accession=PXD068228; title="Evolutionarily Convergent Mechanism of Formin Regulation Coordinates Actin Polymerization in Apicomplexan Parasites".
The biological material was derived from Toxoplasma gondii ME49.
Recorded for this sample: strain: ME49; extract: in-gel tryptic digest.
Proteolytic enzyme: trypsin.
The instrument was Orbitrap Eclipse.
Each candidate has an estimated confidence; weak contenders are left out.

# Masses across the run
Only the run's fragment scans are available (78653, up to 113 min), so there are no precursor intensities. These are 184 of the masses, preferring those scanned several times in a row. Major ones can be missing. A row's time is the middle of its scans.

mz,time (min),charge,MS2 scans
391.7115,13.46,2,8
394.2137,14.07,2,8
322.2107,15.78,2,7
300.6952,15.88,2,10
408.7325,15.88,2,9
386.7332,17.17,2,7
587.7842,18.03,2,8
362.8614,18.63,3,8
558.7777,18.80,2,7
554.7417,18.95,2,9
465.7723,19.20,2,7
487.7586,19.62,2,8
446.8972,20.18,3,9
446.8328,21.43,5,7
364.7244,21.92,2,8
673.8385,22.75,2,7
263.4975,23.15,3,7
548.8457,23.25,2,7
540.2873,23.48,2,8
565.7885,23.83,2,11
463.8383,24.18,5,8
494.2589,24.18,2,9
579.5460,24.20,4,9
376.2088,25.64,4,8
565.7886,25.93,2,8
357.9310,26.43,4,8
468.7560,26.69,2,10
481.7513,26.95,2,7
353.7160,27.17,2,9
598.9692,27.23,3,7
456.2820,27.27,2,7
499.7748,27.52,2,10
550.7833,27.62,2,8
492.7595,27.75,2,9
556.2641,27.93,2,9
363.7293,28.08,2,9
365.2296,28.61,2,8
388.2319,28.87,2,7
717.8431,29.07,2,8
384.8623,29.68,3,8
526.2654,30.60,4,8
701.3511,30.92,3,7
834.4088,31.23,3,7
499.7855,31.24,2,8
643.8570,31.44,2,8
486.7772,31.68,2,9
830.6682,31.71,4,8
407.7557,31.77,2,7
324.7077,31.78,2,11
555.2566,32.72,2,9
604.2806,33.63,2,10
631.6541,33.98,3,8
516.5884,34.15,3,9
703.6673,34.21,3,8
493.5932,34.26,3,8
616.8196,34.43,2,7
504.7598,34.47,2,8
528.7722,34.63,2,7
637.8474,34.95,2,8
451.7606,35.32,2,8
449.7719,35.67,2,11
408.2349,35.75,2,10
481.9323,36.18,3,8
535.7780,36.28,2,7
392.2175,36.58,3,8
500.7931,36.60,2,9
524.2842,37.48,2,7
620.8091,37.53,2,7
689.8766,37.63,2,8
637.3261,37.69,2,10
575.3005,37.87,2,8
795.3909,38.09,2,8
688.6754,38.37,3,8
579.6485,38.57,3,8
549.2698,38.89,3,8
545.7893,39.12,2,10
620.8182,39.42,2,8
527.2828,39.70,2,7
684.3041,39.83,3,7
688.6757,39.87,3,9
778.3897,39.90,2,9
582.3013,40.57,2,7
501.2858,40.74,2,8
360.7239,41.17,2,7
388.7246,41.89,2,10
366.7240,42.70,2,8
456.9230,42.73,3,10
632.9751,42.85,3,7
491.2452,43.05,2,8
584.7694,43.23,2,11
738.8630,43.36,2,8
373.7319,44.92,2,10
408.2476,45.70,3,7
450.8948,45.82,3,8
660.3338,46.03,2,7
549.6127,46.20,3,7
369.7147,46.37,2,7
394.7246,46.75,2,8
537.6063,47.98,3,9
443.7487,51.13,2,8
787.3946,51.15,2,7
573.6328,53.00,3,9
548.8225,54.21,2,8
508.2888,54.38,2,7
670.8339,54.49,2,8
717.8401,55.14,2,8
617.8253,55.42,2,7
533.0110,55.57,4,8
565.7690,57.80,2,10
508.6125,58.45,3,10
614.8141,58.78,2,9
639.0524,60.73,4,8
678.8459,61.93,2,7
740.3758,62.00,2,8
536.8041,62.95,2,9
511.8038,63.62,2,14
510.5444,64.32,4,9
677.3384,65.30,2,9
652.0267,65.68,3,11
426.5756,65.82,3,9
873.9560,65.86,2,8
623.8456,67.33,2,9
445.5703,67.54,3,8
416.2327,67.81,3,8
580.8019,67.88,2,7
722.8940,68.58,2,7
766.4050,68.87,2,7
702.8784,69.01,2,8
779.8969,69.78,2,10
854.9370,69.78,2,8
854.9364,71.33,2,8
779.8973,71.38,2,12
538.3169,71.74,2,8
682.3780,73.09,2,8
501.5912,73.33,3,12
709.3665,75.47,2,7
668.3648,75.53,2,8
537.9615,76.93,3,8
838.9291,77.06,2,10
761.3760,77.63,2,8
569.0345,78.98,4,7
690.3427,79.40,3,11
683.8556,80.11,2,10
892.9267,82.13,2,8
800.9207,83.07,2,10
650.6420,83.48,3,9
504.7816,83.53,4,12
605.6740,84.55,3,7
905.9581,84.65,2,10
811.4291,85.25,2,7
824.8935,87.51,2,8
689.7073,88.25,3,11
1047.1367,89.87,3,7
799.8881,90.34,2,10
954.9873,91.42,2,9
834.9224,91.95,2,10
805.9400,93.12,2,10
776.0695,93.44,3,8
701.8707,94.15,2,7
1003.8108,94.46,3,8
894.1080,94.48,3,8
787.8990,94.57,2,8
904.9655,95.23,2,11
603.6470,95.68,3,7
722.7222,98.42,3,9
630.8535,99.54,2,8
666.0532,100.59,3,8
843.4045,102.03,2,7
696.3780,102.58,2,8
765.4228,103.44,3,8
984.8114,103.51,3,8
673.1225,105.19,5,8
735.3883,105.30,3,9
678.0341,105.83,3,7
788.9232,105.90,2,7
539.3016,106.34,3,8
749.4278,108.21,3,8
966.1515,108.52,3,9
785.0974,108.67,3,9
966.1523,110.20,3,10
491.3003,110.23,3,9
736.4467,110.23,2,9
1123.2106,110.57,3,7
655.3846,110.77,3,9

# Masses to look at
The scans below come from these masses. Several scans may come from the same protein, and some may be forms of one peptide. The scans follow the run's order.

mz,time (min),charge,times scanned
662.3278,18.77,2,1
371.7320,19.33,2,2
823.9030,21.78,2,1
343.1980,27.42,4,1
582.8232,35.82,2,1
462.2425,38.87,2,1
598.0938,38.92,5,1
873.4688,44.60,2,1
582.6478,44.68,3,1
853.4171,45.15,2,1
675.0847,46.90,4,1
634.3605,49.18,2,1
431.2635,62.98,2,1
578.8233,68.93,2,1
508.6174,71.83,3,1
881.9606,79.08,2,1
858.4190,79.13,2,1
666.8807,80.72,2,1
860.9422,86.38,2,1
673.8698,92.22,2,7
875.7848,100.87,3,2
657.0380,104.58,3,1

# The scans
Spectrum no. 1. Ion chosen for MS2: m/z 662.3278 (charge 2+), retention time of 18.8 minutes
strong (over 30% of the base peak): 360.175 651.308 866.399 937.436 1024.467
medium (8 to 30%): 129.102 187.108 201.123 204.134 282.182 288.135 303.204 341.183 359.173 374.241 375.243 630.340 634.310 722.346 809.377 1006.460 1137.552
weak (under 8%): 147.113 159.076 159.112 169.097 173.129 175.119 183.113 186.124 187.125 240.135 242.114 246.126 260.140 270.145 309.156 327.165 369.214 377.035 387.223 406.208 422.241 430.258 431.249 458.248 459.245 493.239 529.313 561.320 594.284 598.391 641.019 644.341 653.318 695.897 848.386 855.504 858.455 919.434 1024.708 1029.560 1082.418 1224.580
Annotated peaks:
| m/z | ion |
|---|---|
| 175.12 | y1 +R |
| 406.21 | y4 +GSS |
| 493.24 | y5 +S |
| 594.28 | y6 +T |
| 651.31 | y7 +G |
| 722.35 | y8 +A |
| 809.38 | y9 +S |
| 866.40 | y10 +G |
| 937.44 | y11 +A |
| 1024.47 | y12 +S |
| 1137.55 | y13 +L |
| 1224.58 | y14 +S |
| 187.11 | b2 +VS |
| 387.22 | b4 +LS |
| 848.39 | y10-H2O |
| 919.43 | y11-H2O |
| 1006.46 | y12-H2O |
| 169.10 | b2-H2O |
| 282.18 | b3-H2O |
| 369.21 | b4-H2O |
| 159.11 | a2 |
| 653.32 | p-H2O++ |
| 159.08 | int. SA |
| 173.13 | int. SL-CO |
| 183.11 | int. SL-H2O |
| 201.12 | int. SL |
Best match: VSLSAGSAGTSGSSR
Match confidence: 99%
Next best: none close
Source protein: Uncharacterized protein (TGME49_235420, S8GE84)

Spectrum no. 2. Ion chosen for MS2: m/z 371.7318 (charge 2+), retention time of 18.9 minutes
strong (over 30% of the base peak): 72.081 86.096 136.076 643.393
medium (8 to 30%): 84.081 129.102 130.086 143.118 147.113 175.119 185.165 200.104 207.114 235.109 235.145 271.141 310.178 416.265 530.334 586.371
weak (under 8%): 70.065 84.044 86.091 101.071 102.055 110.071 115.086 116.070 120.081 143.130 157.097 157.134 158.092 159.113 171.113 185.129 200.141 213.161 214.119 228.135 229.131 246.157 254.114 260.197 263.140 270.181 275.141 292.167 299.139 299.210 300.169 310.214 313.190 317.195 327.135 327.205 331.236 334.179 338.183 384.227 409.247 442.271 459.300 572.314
Annotated peaks:
| m/z | ion |
|---|---|
| 175.12 | y1 +R |
| 246.16 | y2 +A |
| 317.20 | y3 +A |
| 416.27 | y4 +V |
| 586.37 | y6 +GL |
| 643.39 | y7 +G |
| 157.10 | b2 +VG |
| 214.12 | b3 +G |
| 327.21 | b4 +L |
| 158.09 | y1-NH3 |
| 229.13 | y2-NH3 |
| 300.17 | y3-NH3 |
| 129.10 | a2 |
| 299.21 | a4 |
| 143.12 | int. GL-CO |
| 171.11 | int. GL |
| 185.17 | int. LV-CO |
| 213.16 | int. LV |
| 228.14 | int. GGL |
| 270.18 | int. GLV |
| 72.08 | immonium V |
| 86.10 | immonium L/I |
Best match: VGGLVAAR
Match confidence: 99%
Next best: none close
Source protein: Uncharacterized protein (TGME49_235420, S8GE84)

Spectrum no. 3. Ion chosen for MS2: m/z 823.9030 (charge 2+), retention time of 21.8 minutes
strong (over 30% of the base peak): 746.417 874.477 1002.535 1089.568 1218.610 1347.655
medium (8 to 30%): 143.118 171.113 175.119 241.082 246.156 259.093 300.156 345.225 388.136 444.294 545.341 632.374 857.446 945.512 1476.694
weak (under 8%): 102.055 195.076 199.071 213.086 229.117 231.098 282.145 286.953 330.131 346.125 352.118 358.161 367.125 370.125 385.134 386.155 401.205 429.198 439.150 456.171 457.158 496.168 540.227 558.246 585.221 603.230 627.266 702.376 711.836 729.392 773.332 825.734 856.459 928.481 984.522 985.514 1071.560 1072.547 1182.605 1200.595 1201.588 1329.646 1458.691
Annotated peaks:
| m/z | ion |
|---|---|
| 175.12 | y1 +R |
| 246.16 | y2 +A |
| 345.23 | y3 +V |
| 444.29 | y4 +V |
| 545.34 | y5 +T |
| 632.37 | y6 +S |
| 746.42 | y7 +N |
| 874.48 | y8 +Q |
| 945.51 | y9 +A |
| 1002.54 | y10 +G |
| 1089.57 | y11 +S |
| 1218.61 | y12 +E |
| 1347.66 | y13 +E |
| 1476.69 | y14 +E |
| 171.11 | b2 +AV |
| 300.16 | b3 +E |
| 429.20 | b4 +E |
| 558.25 | b5 +E |
| 773.33 | b8 +SGA |
| 729.39 | y7-NH3 |
| 856.46 | y8-H2O |
| 857.45 | y8-NH3 |
| 928.48 | y9-NH3 |
| 984.52 | y10-H2O |
| 985.51 | y10-NH3 |
| 1071.56 | y11-H2O |
| 1072.55 | y11-NH3 |
| 1200.60 | y12-H2O |
| 1201.59 | y12-NH3 |
| 1329.65 | y13-H2O |
| 1458.69 | y14-H2O |
| 282.15 | b3-H2O |
| 540.23 | b5-H2O |
| 627.27 | b6-H2O |
| 143.12 | a2 |
| 401.21 | a4 |
| 229.12 | int. VE |
| 231.10 | int. EE-CO |
| 241.08 | int. EE-H2O |
| 259.09 | int. EE |
| 346.13 | int. EES |
| 358.16 | int. VEE |
| 370.13 | int. EEE-H2O |
| 388.14 | int. EEE |
| 102.06 | immonium E |
Best match: AVEEESGAQNSTVVAR
Match confidence: 99%
Next best: none close
Source protein: Uncharacterized protein (TGME49_235420, S8GE84)

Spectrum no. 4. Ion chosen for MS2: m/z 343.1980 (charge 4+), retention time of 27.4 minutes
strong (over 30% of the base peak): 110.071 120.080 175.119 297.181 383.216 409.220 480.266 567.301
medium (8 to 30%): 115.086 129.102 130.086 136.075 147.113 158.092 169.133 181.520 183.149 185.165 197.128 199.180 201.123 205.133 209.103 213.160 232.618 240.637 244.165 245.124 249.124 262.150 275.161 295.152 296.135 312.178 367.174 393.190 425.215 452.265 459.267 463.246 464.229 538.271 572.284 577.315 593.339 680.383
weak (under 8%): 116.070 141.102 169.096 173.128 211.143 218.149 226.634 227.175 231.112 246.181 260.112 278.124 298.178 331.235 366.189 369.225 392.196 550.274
Annotated peaks:
| m/z | ion |
|---|---|
| 175.12 | y1 +R |
| 312.18 | y2 +H |
| 383.22 | y3 +A |
| 240.64 | y4++ +P |
| 567.30 | y5 +S |
| 680.38 | y6 +L |
| 409.22 | b4 |
| 593.34 | b6 +AL |
| 158.09 | y1-NH3 |
| 295.15 | y2-NH3 |
| 366.19 | y3-NH3 |
| 463.25 | y4-NH3 |
| 550.27 | y5-NH3 |
| 244.17 | a3 |
| 141.10 | int. PA-CO |
| 169.10 | int. PA |
| 173.13 | int. LS-CO |
| 183.15 | int. LP-CO |
| 201.12 | int. LS |
| 209.10 | int. HA |
| 211.14 | int. LP |
| 278.12 | int. GTH-H2O |
| 296.14 | int. GTH |
| 298.18 | int. PLS |
| 367.17 | int. GTHA |
| 393.19 | int. SPAH |
| 110.07 | immonium H |
Best match: LGTHALPLSPAHR
Match confidence: 99%
Next best: none close
Source protein: Uncharacterized protein (TGME49_235420, S8GE84)

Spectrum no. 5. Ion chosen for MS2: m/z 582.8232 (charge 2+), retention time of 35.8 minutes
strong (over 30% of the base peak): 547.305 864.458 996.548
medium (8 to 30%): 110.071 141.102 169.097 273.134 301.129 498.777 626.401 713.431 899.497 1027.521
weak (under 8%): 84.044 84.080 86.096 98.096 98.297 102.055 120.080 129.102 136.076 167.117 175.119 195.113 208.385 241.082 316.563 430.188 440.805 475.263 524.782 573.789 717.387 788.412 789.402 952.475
Annotated peaks:
| m/z | ion |
|---|---|
| 175.12 | y1 +R |
| 626.40 | y6 |
| 713.43 | y7 +S |
| 899.50 | y9 +GE |
| 996.55 | y10 +P |
| 498.78 | y10++ |
| 547.31 | y11++ +P |
| 169.10 | b2 +AP |
| 141.10 | a2 |
| 167.12 | int. PP-CO |
| 195.11 | int. PP |
| 84.04 | immonium E-H2O |
| 86.10 | immonium L/I |
| 102.06 | immonium E |
Best match: APPGESPVAIAR
Match confidence: 99%
Next best: none close
Source protein: Uncharacterized protein (TGME49_235420, S8GE84)

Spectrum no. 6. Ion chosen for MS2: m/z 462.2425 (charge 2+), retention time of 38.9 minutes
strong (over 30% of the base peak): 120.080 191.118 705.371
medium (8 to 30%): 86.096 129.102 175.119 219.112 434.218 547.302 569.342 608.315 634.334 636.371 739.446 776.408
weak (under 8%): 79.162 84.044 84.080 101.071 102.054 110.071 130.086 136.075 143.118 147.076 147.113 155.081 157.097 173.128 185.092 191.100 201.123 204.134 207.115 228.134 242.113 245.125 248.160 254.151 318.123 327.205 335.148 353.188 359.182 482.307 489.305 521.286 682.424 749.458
Annotated peaks:
| m/z | ion |
|---|---|
| 175.12 | y1 +R |
| 335.15 | y2 +C(+57.02) |
| 434.22 | y3 +V |
| 547.30 | y4 +L |
| 634.33 | y5 +S |
| 705.37 | y6 +A |
| 353.19 | y6++ |
| 776.41 | y7 +A |
| 219.11 | b2 +FA |
| 318.12 | y2-NH3 |
| 191.12 | a2 |
| 173.13 | int. SL-CO |
| 201.12 | int. SL |
| 86.10 | immonium L/I |
| 120.08 | immonium F |
Best match: FAASLVC(+57.02)R
Match confidence: 99%
Next best: none close
Source protein: Uncharacterized protein (TGME49_235420, S8GE84)
Probable second peptide in the scan: SPGLSPPLR, charge 2, m/z 462.27; its peaks: b2 185.09, b3 242.11, y4 482.31, y5 569.34, y6 682.42, y7 739.45

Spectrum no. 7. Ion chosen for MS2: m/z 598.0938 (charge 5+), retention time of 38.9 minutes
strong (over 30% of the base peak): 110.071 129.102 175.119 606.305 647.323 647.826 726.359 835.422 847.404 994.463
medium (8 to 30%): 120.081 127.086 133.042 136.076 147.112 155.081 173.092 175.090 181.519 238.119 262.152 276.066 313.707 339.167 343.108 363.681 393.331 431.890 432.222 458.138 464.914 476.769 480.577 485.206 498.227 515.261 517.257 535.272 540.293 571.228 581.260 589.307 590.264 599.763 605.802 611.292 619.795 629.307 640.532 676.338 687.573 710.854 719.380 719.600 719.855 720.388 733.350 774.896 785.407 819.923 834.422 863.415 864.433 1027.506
Annotated peaks:
| m/z | ion |
|---|---|
| 175.12 | y1 +R |
| 515.26 | y5 |
| 629.31 | y7 +GG |
| 726.36 | y8 +P |
| 363.68 | y8++ |
| 863.42 | y9 +H |
| 647.32 | y13++ |
| 431.89 | y13+++ |
| 774.90 | y16++ +PSA |
| 619.80 | b11++ |
| 676.34 | b12++ +L |
| 719.86 | b13++ +S |
| 498.23 | y5-NH3 |
| 611.29 | y7-H2O |
| 710.85 | b13-H2O++ |
| 110.07 | immonium H |
| 136.08 | immonium Y |
| 647.83 | y13++ isotope |
Best match: LKDGREEDASHLSPSAPGLYHPGGPGADR
Match confidence: 90%
Next best: none close
Source protein: Uncharacterized protein (TGME49_235420, S8GE84)

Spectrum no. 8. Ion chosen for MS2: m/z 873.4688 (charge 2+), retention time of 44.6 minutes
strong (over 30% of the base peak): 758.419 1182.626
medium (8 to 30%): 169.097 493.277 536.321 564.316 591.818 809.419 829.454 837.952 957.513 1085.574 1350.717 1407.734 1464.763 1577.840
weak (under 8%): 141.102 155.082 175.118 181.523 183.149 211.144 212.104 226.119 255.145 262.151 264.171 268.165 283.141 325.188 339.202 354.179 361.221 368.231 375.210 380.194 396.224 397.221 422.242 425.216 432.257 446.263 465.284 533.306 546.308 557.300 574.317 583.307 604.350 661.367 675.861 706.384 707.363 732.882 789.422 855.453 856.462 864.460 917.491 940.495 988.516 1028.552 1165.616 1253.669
Annotated peaks:
| m/z | ion |
|---|---|
| 175.12 | y1 +R |
| 262.15 | y2 +S |
| 361.22 | y3 +V |
| 432.26 | y4 +A |
| 533.31 | y5 +T |
| 604.35 | y6 +A |
| 758.42 | y8 +PG |
| 829.45 | y9 +A |
| 957.51 | y10 +Q |
| 1028.55 | y11 +A |
| 1182.63 | y13 +PG |
| 591.82 | y13++ |
| 1253.67 | y14 +A |
| 1350.72 | y15 +P |
| 675.86 | y15++ |
| 1407.73 | y16 +G |
| 1464.76 | y17 +G |
| 732.88 | y17++ |
| 1577.84 | y18 +L |
| 837.95 | y19++ +P |
| 169.10 | b2 +AP |
| 339.20 | b4 +LG |
| 396.22 | b5 +G |
| 493.28 | b6 +P |
| 564.32 | b7 +A |
| 661.37 | b8 +P |
| 789.42 | b10 +GA |
| 917.49 | b11 +Q |
| 988.52 | b12 +A |
| 1085.57 | b13 +P |
| 940.50 | y10-NH3 |
| 583.31 | y13-NH3++ |
| 264.17 | b3-H2O |
| 546.31 | b7-H2O |
| 141.10 | a2 |
| 368.23 | a5 |
| 465.28 | a6 |
| 536.32 | a7 |
| 864.46 | p-H2O++ |
| 155.08 | int. GP |
| 183.15 | int. PL-CO |
| 211.14 | int. PL |
| 212.10 | int. GGP |
| 226.12 | int. GPA |
| 268.17 | int. PLG |
| 283.14 | int. GGPA |
| 325.19 | int. PLGG |
| 354.18 | int. PGAQ |
| 422.24 | int. PLGGP |
| 425.22 | int. PGAQA |
Best match: APLGGPAPGAQAPGATAVSR
Match confidence: 99%
Next best: none close
Source protein: Uncharacterized protein (TGME49_235420, S8GE84)

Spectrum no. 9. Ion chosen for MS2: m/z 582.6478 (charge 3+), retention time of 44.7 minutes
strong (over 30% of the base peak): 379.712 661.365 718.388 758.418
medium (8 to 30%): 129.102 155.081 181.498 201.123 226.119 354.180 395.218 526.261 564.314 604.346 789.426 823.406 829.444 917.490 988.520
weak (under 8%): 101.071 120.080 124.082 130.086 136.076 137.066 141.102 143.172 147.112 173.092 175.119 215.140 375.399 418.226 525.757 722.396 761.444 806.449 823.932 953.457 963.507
The same neutral mass as scan 8, at another charge and at about the same time. Recurring here: scan 8's b8, b10, b11, b12, y1, y6, y8 and y9.
Annotated peaks:
| m/z | ion |
|---|---|
| 175.12 | y1 +R |
| 604.35 | y6 |
| 758.42 | y8 +PG |
| 379.71 | y8++ |
| 829.44 | y9 +A |
| 564.31 | b7 |
| 661.37 | b8 +P |
| 718.39 | b9 +G |
| 789.43 | b10 +A |
| 917.49 | b11 +Q |
| 988.52 | b12 +A |
| 141.10 | a2 |
| 155.08 | int. GP |
| 173.09 | int. AT |
| 226.12 | int. GPA |
| 354.18 | int. PGAQ |
| 101.07 | immonium Q |
Best match: APLGGPAPGAQAPGATAVSR
Match confidence: 90%
Next best: none close
Source protein: Uncharacterized protein (TGME49_235420, S8GE84)

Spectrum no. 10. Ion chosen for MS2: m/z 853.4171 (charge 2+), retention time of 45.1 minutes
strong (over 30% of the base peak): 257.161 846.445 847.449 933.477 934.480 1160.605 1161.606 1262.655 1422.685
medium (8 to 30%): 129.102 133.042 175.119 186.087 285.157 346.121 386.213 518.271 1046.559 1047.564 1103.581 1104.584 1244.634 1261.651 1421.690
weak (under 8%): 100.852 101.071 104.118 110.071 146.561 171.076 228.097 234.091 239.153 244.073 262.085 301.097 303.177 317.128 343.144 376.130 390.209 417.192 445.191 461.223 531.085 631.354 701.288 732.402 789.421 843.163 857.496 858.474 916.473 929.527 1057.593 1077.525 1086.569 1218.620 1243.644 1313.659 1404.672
Annotated peaks:
| m/z | ion |
|---|---|
| 175.12 | y1 +R |
| 303.18 | y3 +GA |
| 390.21 | y4 +S |
| 518.27 | y6 +GA |
| 631.35 | y7 +L |
| 732.40 | y8 +T |
| 789.42 | y9 +G |
| 846.45 | y10 +G |
| 933.48 | y11 +S |
| 1046.56 | y12 +L |
| 1103.58 | y13 +G |
| 1160.61 | y14 +G |
| 1261.65 | y15 +T |
| 1421.69 | y16 +C(+57.02) |
| 186.09 | b3 +GAG |
| 285.16 | b4 +V |
| 445.19 | b5 +C(+57.02) |
| 1243.64 | y15-H2O |
| 1244.63 | y15-NH3 |
| 101.07 | a2 |
| 257.16 | a4 |
| 417.19 | a5 |
| 317.13 | int. GVC(+57.02) |
| 376.13 | int. C(+57.02)TGG |
| 133.04 | immonium C(cam) |
| 847.45 | y10 isotope |
| 934.48 | y11 isotope |
Best match: GAGVC(+57.02)TGGLSGGTLGASGAR
Match confidence: 99%
Next best: none close
Source protein: Uncharacterized protein (TGME49_235420, S8GE84)

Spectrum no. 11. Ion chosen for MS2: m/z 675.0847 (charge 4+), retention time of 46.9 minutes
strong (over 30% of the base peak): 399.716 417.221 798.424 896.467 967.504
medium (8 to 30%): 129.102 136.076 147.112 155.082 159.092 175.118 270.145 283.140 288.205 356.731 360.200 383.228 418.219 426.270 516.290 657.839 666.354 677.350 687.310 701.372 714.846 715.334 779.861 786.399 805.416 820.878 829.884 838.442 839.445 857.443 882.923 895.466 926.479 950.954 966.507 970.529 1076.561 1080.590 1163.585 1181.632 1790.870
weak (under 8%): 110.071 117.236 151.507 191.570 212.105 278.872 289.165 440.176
Annotated peaks:
| m/z | ion |
|---|---|
| 175.12 | y1 +R |
| 289.17 | y3 +GG |
| 360.20 | y4 +A |
| 417.22 | y5 +G |
| 516.29 | y6 +V |
| 701.37 | y8 +GQ |
| 798.42 | y9 +P |
| 399.72 | y9++ |
| 926.48 | y11 +GA |
| 1163.59 | y24++ |
| 714.85 | b13++ |
| 829.88 | b15++ +ET |
| 820.88 | b15-H2O++ |
| 283.14 | int. PGQ |
Best match: DQKGEEVLKGDNDETLGAPGQVGAGGR
Match confidence: 90%
Next best: none close
Source protein: Uncharacterized protein (TGME49_235420, S8GE84)
Probable second peptide in the scan: APTLAGPPVSDAPR, charge 2, m/z 674.87; its peaks: b3 270.15, b4 383.23, y8 838.44, y9 895.47, y10 966.51

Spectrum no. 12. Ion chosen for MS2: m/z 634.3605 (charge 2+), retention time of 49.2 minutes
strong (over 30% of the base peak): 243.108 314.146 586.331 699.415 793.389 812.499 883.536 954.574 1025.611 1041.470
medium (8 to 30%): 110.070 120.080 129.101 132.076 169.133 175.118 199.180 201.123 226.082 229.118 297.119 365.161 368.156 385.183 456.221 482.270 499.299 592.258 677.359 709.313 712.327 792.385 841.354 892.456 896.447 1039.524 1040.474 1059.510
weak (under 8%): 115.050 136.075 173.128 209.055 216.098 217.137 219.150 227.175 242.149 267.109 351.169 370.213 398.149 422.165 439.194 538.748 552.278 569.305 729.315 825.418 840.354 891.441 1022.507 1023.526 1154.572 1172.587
Annotated peaks:
| m/z | ion |
|---|---|
| 175.12 | y1 +R |
| 499.30 | y4 +PQV |
| 586.33 | y5 +S |
| 699.42 | y6 +L |
| 812.50 | y7 +L |
| 883.54 | y8 +A |
| 954.57 | y9 +A |
| 1025.61 | y10 +A |
| 243.11 | b2 +NQ |
| 314.15 | b3 +A |
| 385.18 | b4 +A |
| 456.22 | b5 +A |
| 569.31 | b6 +L |
| 482.27 | y4-NH3 |
| 226.08 | b2-NH3 |
| 297.12 | b3-NH3 |
| 368.16 | b4-NH3 |
| 439.19 | b5-NH3 |
| 552.28 | b6-NH3 |
| 173.13 | int. LS-CO |
| 199.18 | int. LL-CO |
| 201.12 | int. LS |
| 227.18 | int. LL |
Best match: NQAAALLSPQVR
Match confidence: 99%
Next best: none close
Source protein: Uncharacterized protein (TGME49_235420, S8GE84)

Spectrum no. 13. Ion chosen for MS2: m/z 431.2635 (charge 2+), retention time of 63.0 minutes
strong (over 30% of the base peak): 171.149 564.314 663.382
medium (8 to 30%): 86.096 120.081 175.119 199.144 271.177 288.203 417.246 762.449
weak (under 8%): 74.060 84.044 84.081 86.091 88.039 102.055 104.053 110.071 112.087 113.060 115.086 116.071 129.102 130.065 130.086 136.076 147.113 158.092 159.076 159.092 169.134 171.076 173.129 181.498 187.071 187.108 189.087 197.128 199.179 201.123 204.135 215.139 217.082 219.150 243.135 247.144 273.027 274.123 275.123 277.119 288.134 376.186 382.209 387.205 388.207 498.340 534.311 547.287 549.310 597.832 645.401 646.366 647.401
Annotated peaks:
| m/z | ion |
|---|---|
| 175.12 | y1 +R |
| 288.20 | y2 +L |
| 417.25 | y3 +E |
| 564.31 | y4 +F |
| 663.38 | y5 +V |
| 762.45 | y6 +V |
| 199.14 | b2 +VV |
| 158.09 | y1-NH3 |
| 271.18 | y2-NH3 |
| 547.29 | y4-NH3 |
| 171.15 | a2 |
| 215.14 | int. EL-CO |
| 219.15 | int. VF-CO |
| 243.14 | int. EL |
| 247.14 | int. VF |
| 277.12 | int. FE |
| 376.19 | int. VFE |
| 84.04 | immonium E-H2O |
| 86.10 | immonium L/I |
| 102.06 | immonium E |
| 112.09 | immonium R-NH3 |
| 120.08 | immonium F |
Best match: VVVFELR
Match confidence: 99%
Next best: none close
Source protein: Uncharacterized protein (TGME49_235420, S8GE84)

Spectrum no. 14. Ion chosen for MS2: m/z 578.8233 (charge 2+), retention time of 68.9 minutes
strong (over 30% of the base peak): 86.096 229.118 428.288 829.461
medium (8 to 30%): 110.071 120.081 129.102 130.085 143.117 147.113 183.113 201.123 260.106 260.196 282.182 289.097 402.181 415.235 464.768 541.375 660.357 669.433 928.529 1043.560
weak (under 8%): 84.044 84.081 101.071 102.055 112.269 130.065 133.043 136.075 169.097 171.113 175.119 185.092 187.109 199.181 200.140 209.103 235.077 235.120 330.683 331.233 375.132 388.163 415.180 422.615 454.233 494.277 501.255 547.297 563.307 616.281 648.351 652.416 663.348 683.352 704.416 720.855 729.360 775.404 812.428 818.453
Annotated peaks:
| m/z | ion |
|---|---|
| 147.11 | y1 +K |
| 260.20 | y2 +L |
| 331.23 | y3 +A |
| 428.29 | y4 +P |
| 541.38 | y5 +I |
| 669.43 | y6 +Q |
| 829.46 | y7 +C(+57.02) |
| 415.24 | y7++ |
| 928.53 | y8 +V |
| 464.77 | y8++ |
| 1043.56 | y9 +D |
| 229.12 | b2 +LD |
| 616.28 | b5 +VC(+57.02)Q |
| 729.36 | b6 +I |
| 129.10 | y1-H2O |
| 130.09 | y1-NH3 |
| 812.43 | y7-NH3 |
| 201.12 | a2 |
| 169.10 | int. PA |
| 260.11 | int. VC(+57.02) |
| 282.18 | int. IPA |
| 289.10 | int. C(+57.02)Q |
| 375.13 | int. DVC(+57.02) |
| 388.16 | int. VC(+57.02)Q |
| 402.18 | int. C(+57.02)QI |
| 84.04 | immonium Q-NH3 |
| 84.08 | immonium K-NH3 |
| 86.10 | immonium L/I |
| 101.07 | immonium Q |
| 133.04 | immonium C(cam) |
Best match: LDVC(+57.02)QIPALK
Match confidence: 99%
Next best: none close
Source protein: Uncharacterized protein (TGME49_235420, S8GE84)

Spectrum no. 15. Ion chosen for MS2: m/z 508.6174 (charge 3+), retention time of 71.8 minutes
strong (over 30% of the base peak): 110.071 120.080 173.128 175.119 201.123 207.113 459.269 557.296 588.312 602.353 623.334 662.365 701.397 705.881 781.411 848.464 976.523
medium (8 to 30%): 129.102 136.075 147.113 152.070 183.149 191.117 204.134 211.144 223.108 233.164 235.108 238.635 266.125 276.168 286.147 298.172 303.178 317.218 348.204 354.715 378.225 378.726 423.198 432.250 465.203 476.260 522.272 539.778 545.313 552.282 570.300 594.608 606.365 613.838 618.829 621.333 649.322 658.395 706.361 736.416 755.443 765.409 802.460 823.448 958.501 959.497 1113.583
Annotated peaks:
| m/z | ion |
|---|---|
| 175.12 | y1 +R |
| 303.18 | y2 +Q |
| 459.27 | y4 +GV |
| 588.31 | y5 +E |
| 701.40 | y6 +L |
| 848.46 | y7 +F |
| 976.52 | y8 +Q |
| 1113.58 | y9 +H |
| 557.30 | y9++ |
| 613.84 | y10++ +L |
| 662.37 | y11++ +P |
| 705.88 | y12++ +S |
| 201.12 | b2 +LS |
| 823.45 | b7 |
| 570.30 | y5-H2O |
| 959.50 | y8-NH3 |
| 173.13 | a2 |
| 183.15 | int. PL-CO |
| 211.14 | int. PL |
| 266.13 | int. HQ |
| 348.20 | int. PLH |
| 476.26 | int. PLHQ |
| 623.33 | int. PLHQF |
| 736.42 | int. PLHQFL |
| 110.07 | immonium H |
| 120.08 | immonium F |
Best match: LSPLHQFLEGVQR
Match confidence: 99%
Next best: none close
Source protein: Uncharacterized protein (TGME49_235420, S8GE84)

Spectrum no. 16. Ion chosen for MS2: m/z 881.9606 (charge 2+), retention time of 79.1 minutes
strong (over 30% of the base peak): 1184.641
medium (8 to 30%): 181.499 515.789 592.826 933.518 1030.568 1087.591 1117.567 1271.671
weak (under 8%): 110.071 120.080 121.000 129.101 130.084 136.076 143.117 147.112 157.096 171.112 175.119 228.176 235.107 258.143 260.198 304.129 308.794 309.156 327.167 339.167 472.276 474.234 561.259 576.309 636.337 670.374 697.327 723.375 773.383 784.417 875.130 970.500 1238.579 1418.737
Annotated peaks:
| m/z | ion |
|---|---|
| 175.12 | y1 +R |
| 576.31 | y5 |
| 723.38 | y6 +F |
| 933.52 | y8 +PL |
| 1030.57 | y9 +P |
| 515.79 | y9++ |
| 1087.59 | y10 +G |
| 1184.64 | y11 +P |
| 592.83 | y11++ |
| 1271.67 | y12 +S |
| 636.34 | y12++ |
| 1418.74 | y13 +F |
| 171.11 | b2 +AV |
| 258.14 | b3 +S |
| 327.17 | b4-H2O |
| 474.23 | b5-H2O |
| 561.26 | b6-H2O |
| 143.12 | a2 |
| 235.11 | int. SF |
| 339.17 | int. SPGP |
| 120.08 | immonium F |
Best match: AVSSFSPGPPLFSQSVR
Match confidence: 99%
Next best: none close
Source protein: Uncharacterized protein (TGME49_235420, S8GE84)

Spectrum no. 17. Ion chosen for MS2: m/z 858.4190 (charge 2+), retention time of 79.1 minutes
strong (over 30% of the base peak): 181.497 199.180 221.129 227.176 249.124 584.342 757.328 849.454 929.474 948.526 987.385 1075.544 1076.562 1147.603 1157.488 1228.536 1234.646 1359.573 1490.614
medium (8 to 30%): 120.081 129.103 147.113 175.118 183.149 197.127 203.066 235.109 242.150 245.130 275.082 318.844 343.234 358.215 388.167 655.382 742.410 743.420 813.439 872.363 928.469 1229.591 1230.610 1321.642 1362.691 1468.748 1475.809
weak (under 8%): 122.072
Annotated peaks:
| m/z | ion |
|---|---|
| 147.11 | y1 +K |
| 343.23 | y3 +PV |
| 584.34 | y6 +PSG |
| 655.38 | y7 +A |
| 742.41 | y8 +S |
| 813.44 | y9 +A |
| 928.47 | y10 +D |
| 1075.54 | y11 +F |
| 249.12 | b2 +TF |
| 129.10 | y1-H2O |
| 221.13 | a2 |
| 120.08 | immonium F |
Best match: TFFSSAFDASAPSGPVK
Match confidence: 99%
Next best: none close
Source protein: Uncharacterized protein (TGME49_235420, S8GE84)

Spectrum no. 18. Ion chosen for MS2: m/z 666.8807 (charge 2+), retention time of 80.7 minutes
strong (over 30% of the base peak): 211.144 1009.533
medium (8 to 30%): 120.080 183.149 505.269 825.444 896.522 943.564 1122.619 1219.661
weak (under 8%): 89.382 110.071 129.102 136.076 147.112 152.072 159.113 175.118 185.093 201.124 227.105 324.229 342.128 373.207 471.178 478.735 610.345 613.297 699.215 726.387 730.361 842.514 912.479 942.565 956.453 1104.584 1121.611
Annotated peaks:
| m/z | ion |
|---|---|
| 175.12 | y1 +R |
| 613.30 | y5 |
| 726.39 | y6 +L |
| 825.44 | y7 +V |
| 912.48 | y8 +S |
| 1009.53 | y9 +P |
| 505.27 | y9++ |
| 1122.62 | y10 +I |
| 1219.66 | y11 +P |
| 610.35 | y11++ |
| 211.14 | b2 +LP |
| 324.23 | b3 +I |
| 1104.58 | y10-H2O |
| 183.15 | a2 |
| 185.09 | int. PS |
| 136.08 | immonium Y |
Best match: LPIPSVLTYSSR
Match confidence: 99%
Next best: none close
Source protein: Uncharacterized protein (TGME49_235420, S8GE84)

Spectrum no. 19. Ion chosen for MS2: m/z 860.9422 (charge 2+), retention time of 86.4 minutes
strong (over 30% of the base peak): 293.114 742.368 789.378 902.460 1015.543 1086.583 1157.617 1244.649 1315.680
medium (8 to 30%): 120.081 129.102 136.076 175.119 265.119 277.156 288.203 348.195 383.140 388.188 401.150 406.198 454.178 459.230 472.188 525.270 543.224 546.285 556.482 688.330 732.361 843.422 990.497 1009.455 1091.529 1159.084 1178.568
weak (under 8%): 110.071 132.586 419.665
Annotated peaks:
| m/z | ion |
|---|---|
| 175.12 | y1 +R |
| 288.20 | y2 +L |
| 546.29 | y4 +EE |
| 732.36 | y6 +AD |
| 789.38 | y7 +G |
| 902.46 | y8 +L |
| 1015.54 | y9 +L |
| 1086.58 | y10 +A |
| 1157.62 | y11 +A |
| 1244.65 | y12 +S |
| 1315.68 | y13 +A |
| 293.11 | b2 +EY |
| 406.20 | b3 +L |
| 388.19 | b3-H2O |
| 688.33 | b7-H2O |
| 265.12 | a2 |
| 277.16 | int. YL |
| 348.20 | int. YLA |
| 136.08 | immonium Y |
Best match: EYLASAALLGADEELR
Match confidence: 99%
Next best: none close
Source protein: Uncharacterized protein (TGME49_235420, S8GE84)

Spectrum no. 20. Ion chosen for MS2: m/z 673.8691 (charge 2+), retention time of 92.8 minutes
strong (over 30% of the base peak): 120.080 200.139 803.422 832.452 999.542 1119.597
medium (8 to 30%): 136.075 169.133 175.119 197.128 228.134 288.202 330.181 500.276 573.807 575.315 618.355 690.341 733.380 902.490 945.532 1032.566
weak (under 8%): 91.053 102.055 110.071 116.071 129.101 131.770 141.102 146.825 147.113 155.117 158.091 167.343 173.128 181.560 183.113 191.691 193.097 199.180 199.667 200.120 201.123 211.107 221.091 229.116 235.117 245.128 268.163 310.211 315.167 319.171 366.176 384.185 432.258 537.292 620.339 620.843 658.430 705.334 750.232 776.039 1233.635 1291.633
Annotated peaks:
| m/z | ion |
|---|---|
| 175.12 | y1 +R |
| 319.17 | y3 +GS |
| 432.26 | y4 +L |
| 618.36 | y6 +SV |
| 733.38 | y7 +D |
| 832.45 | y8 +V |
| 945.53 | y9 +L |
| 1032.57 | y10 +S |
| 1119.60 | y11 +S |
| 228.13 | b2 +NI |
| 315.17 | b3 +S |
| 158.09 | y1-NH3 |
| 211.11 | b2-NH3 |
| 384.19 | b4-H2O |
| 200.14 | a2 |
Best match: NISSLVDSVLGSR
Match confidence: 99%
Next best: none close
Source protein: Uncharacterized protein (TGME49_235420, S8GE84)
Probable second peptide in the scan: LSFPVLDATDLR, charge 2, m/z 673.87; its peaks: b2 201.12, y2 288.20, y5 575.32, y6 690.34, y7 803.42, y8 902.49, y9 999.54

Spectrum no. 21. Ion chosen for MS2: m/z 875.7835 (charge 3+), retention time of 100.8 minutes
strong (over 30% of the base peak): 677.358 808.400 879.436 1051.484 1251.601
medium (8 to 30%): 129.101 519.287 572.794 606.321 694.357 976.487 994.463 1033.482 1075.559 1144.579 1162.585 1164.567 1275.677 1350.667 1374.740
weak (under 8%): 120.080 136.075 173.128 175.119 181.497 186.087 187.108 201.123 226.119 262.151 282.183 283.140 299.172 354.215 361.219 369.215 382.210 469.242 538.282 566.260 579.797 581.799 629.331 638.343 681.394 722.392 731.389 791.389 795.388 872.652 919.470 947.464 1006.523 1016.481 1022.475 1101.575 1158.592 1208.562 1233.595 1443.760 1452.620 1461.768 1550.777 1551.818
Annotated peaks:
| m/z | ion |
|---|---|
| 175.12 | y1 +R |
| 262.15 | y2 +S |
| 361.22 | y3 +V |
| 519.29 | y5 +SA |
| 606.32 | y6 +S |
| 677.36 | y7 +A |
| 808.40 | y8 +M |
| 879.44 | y9 +A |
| 994.46 | y10 +D |
| 1051.48 | y11 +G |
| 1164.57 | y12 +L |
| 1251.60 | y13 +S |
| 1350.67 | y14 +V |
| 1550.78 | y16 +SL |
| 694.36 | b6 |
| 919.47 | b8 +PQ |
| 976.49 | b9 +G |
| 1075.56 | b10 +V |
| 538.28 | b10++ |
| 1162.59 | b11 +S |
| 581.80 | b11++ |
| 1275.68 | b12 +L |
| 638.34 | b12++ |
| 1374.74 | b13 +V |
| 1461.77 | b14 +S |
| 731.39 | b14++ |
| 1033.48 | y11-H2O |
| 1233.60 | y13-H2O |
| 1144.58 | b11-H2O |
| 572.79 | b11-H2O++ |
| 629.33 | b12-H2O++ |
| 1443.76 | b14-H2O |
| 722.39 | b14-H2O++ |
| 173.13 | int. SL-CO |
| 187.11 | int. VS |
| 201.12 | int. SL |
| 226.12 | int. PQ |
| 283.14 | int. PQG |
| 382.21 | int. PQGV |
| 469.24 | int. PQGVS |
| 566.26 | int. PSFFS |
| 120.08 | immonium F |
Best match: KPSFFSPQGVSLVSLGDAMASSAVSR
Match confidence: 99%
Next best: none close
Source protein: Uncharacterized protein (TGME49_235420, S8GE84)
Probable second peptide in the scan: NALDEWEELAFEER, charge 2, m/z 875.90; its peaks: b2 186.09, b3 299.17, y8 1022.48, y9 1208.56, y11 1452.62

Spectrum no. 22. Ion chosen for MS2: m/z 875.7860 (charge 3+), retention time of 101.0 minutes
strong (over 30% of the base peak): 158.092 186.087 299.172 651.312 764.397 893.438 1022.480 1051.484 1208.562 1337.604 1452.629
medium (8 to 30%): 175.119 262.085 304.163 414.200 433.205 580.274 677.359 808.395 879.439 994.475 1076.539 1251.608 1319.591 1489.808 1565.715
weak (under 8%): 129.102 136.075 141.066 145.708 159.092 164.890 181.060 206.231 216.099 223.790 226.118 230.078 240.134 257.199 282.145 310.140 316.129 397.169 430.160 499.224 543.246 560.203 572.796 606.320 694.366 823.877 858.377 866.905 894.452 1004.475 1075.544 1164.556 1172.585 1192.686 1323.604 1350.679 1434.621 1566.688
The same precursor as scan 21 and at about the same time. Recurring here: that scan's y7, y8, y9, y10, y11, y12, y13 and y14.
Annotated peaks:
| m/z | ion |
|---|---|
| 175.12 | y1 +R |
| 606.32 | y6 |
| 677.36 | y7 +A |
| 808.40 | y8 +M |
| 879.44 | y9 +A |
| 994.48 | y10 +D |
| 1051.48 | y11 +G |
| 1164.56 | y12 +L |
| 1251.61 | y13 +S |
| 1350.68 | y14 +V |
| 304.16 | b5++ |
| 694.37 | b6 +S |
| 1075.54 | b10 |
| 158.09 | y1-NH3 |
| 572.80 | b11-H2O++ |
Best match: KPSFFSPQGVSLVSLGDAMASSAVSR
Match confidence: 99%
Next best: none close
Source protein: Uncharacterized protein (TGME49_235420, S8GE84)
Probable second peptide in the scan: NALDEWEELAFEER, charge 2, m/z 875.90; its peaks: b2 186.09, b3 299.17, b4 414.20, y3 433.21, y4 580.27, y5 651.31, y6 764.40, y7 893.44, y8 1022.48, y9 1208.56, y10 1337.60, y11 1452.63, y12 1565.72

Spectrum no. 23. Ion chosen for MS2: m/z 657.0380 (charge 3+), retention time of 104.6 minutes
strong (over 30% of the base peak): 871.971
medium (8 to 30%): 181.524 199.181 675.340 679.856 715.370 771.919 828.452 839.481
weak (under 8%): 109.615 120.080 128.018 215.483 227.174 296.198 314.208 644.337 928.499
Annotated peaks:
| m/z | ion |
|---|---|
| 644.34 | y10++ |
| 679.86 | y11++ +A |
| 715.37 | y12++ +A |
| 771.92 | y13++ +L |
| 828.45 | y14++ +L |
| 871.97 | y15++ +S |
| 928.50 | y16++ +L |
| 227.17 | b2 +LL |
| 314.21 | b3 +S |
| 296.20 | b3-H2O |
| 199.18 | a2 |
Best match: LLSLLAAVEREEVELER
Match confidence: 90%
Next best: none close
Source protein: Uncharacterized protein (TGME49_235420, S8GE84)

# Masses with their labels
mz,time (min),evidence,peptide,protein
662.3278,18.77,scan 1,VSLSAGSAGTSGSSR,Uncharacterized protein (S8GE84)
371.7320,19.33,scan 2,VGGLVAAR,Uncharacterized protein (S8GE84)
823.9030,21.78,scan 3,AVEEESGAQNSTVVAR,Uncharacterized protein (S8GE84)
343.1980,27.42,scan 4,LGTHALPLSPAHR,Uncharacterized protein (S8GE84)
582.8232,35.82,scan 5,APPGESPVAIAR,Uncharacterized protein (S8GE84)
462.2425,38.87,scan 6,FAASLVC(+57.02)R,Uncharacterized protein (S8GE84)
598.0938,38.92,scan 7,LKDGREEDASHLSPSAPGLYHPGGPGADR,Uncharacterized protein (S8GE84)
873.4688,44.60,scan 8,APLGGPAPGAQAPGATAVSR,Uncharacterized protein (S8GE84)
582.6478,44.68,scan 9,APLGGPAPGAQAPGATAVSR,Uncharacterized protein (S8GE84)
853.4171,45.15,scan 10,GAGVC(+57.02)TGGLSGGTLGASGAR,Uncharacterized protein (S8GE84)
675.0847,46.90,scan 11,DQKGEEVLKGDNDETLGAPGQVGAGGR,Uncharacterized protein (S8GE84)
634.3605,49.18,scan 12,NQAAALLSPQVR,Uncharacterized protein (S8GE84)
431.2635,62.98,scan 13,VVVFELR,Uncharacterized protein (S8GE84)
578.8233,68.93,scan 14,LDVC(+57.02)QIPALK,Uncharacterized protein (S8GE84)
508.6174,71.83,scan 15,LSPLHQFLEGVQR,Uncharacterized protein (S8GE84)
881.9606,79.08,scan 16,AVSSFSPGPPLFSQSVR,Uncharacterized protein (S8GE84)
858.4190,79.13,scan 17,TFFSSAFDASAPSGPVK,Uncharacterized protein (S8GE84)
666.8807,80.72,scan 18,LPIPSVLTYSSR,Uncharacterized protein (S8GE84)
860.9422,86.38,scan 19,EYLASAALLGADEELR,Uncharacterized protein (S8GE84)
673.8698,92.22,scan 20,NISSLVDSVLGSR,Uncharacterized protein (S8GE84)
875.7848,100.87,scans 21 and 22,KPSFFSPQGVSLVSLGDAMASSAVSR,Uncharacterized protein (S8GE84)
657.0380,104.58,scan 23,LLSLLAAVEREEVELER,Uncharacterized protein (S8GE84)

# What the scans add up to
- Scans 1, 2, 3, 4, 5, 6, 7, 8, 9, 10, 11, 12, 13, 14, 15, 16, 17, 18, 19, 20, 21, 22 and 23: 21 peptides of Uncharacterized protein (TGME49_235420, S8GE84). These scans cover residues 158-165, 284-295, 747-762, 890-902, 918-944, 1082-1091, 1200-1228, 1323-1342, 1378-1397, 1472-1487, 1504-1520, 1558-1569, 1599-1624, 1692-1708, 1789-1795, 1880-1892, 2002-2014, 2025-2036, 2099-2115, 2333-2347 and 2379-2386 of its 4118 residues.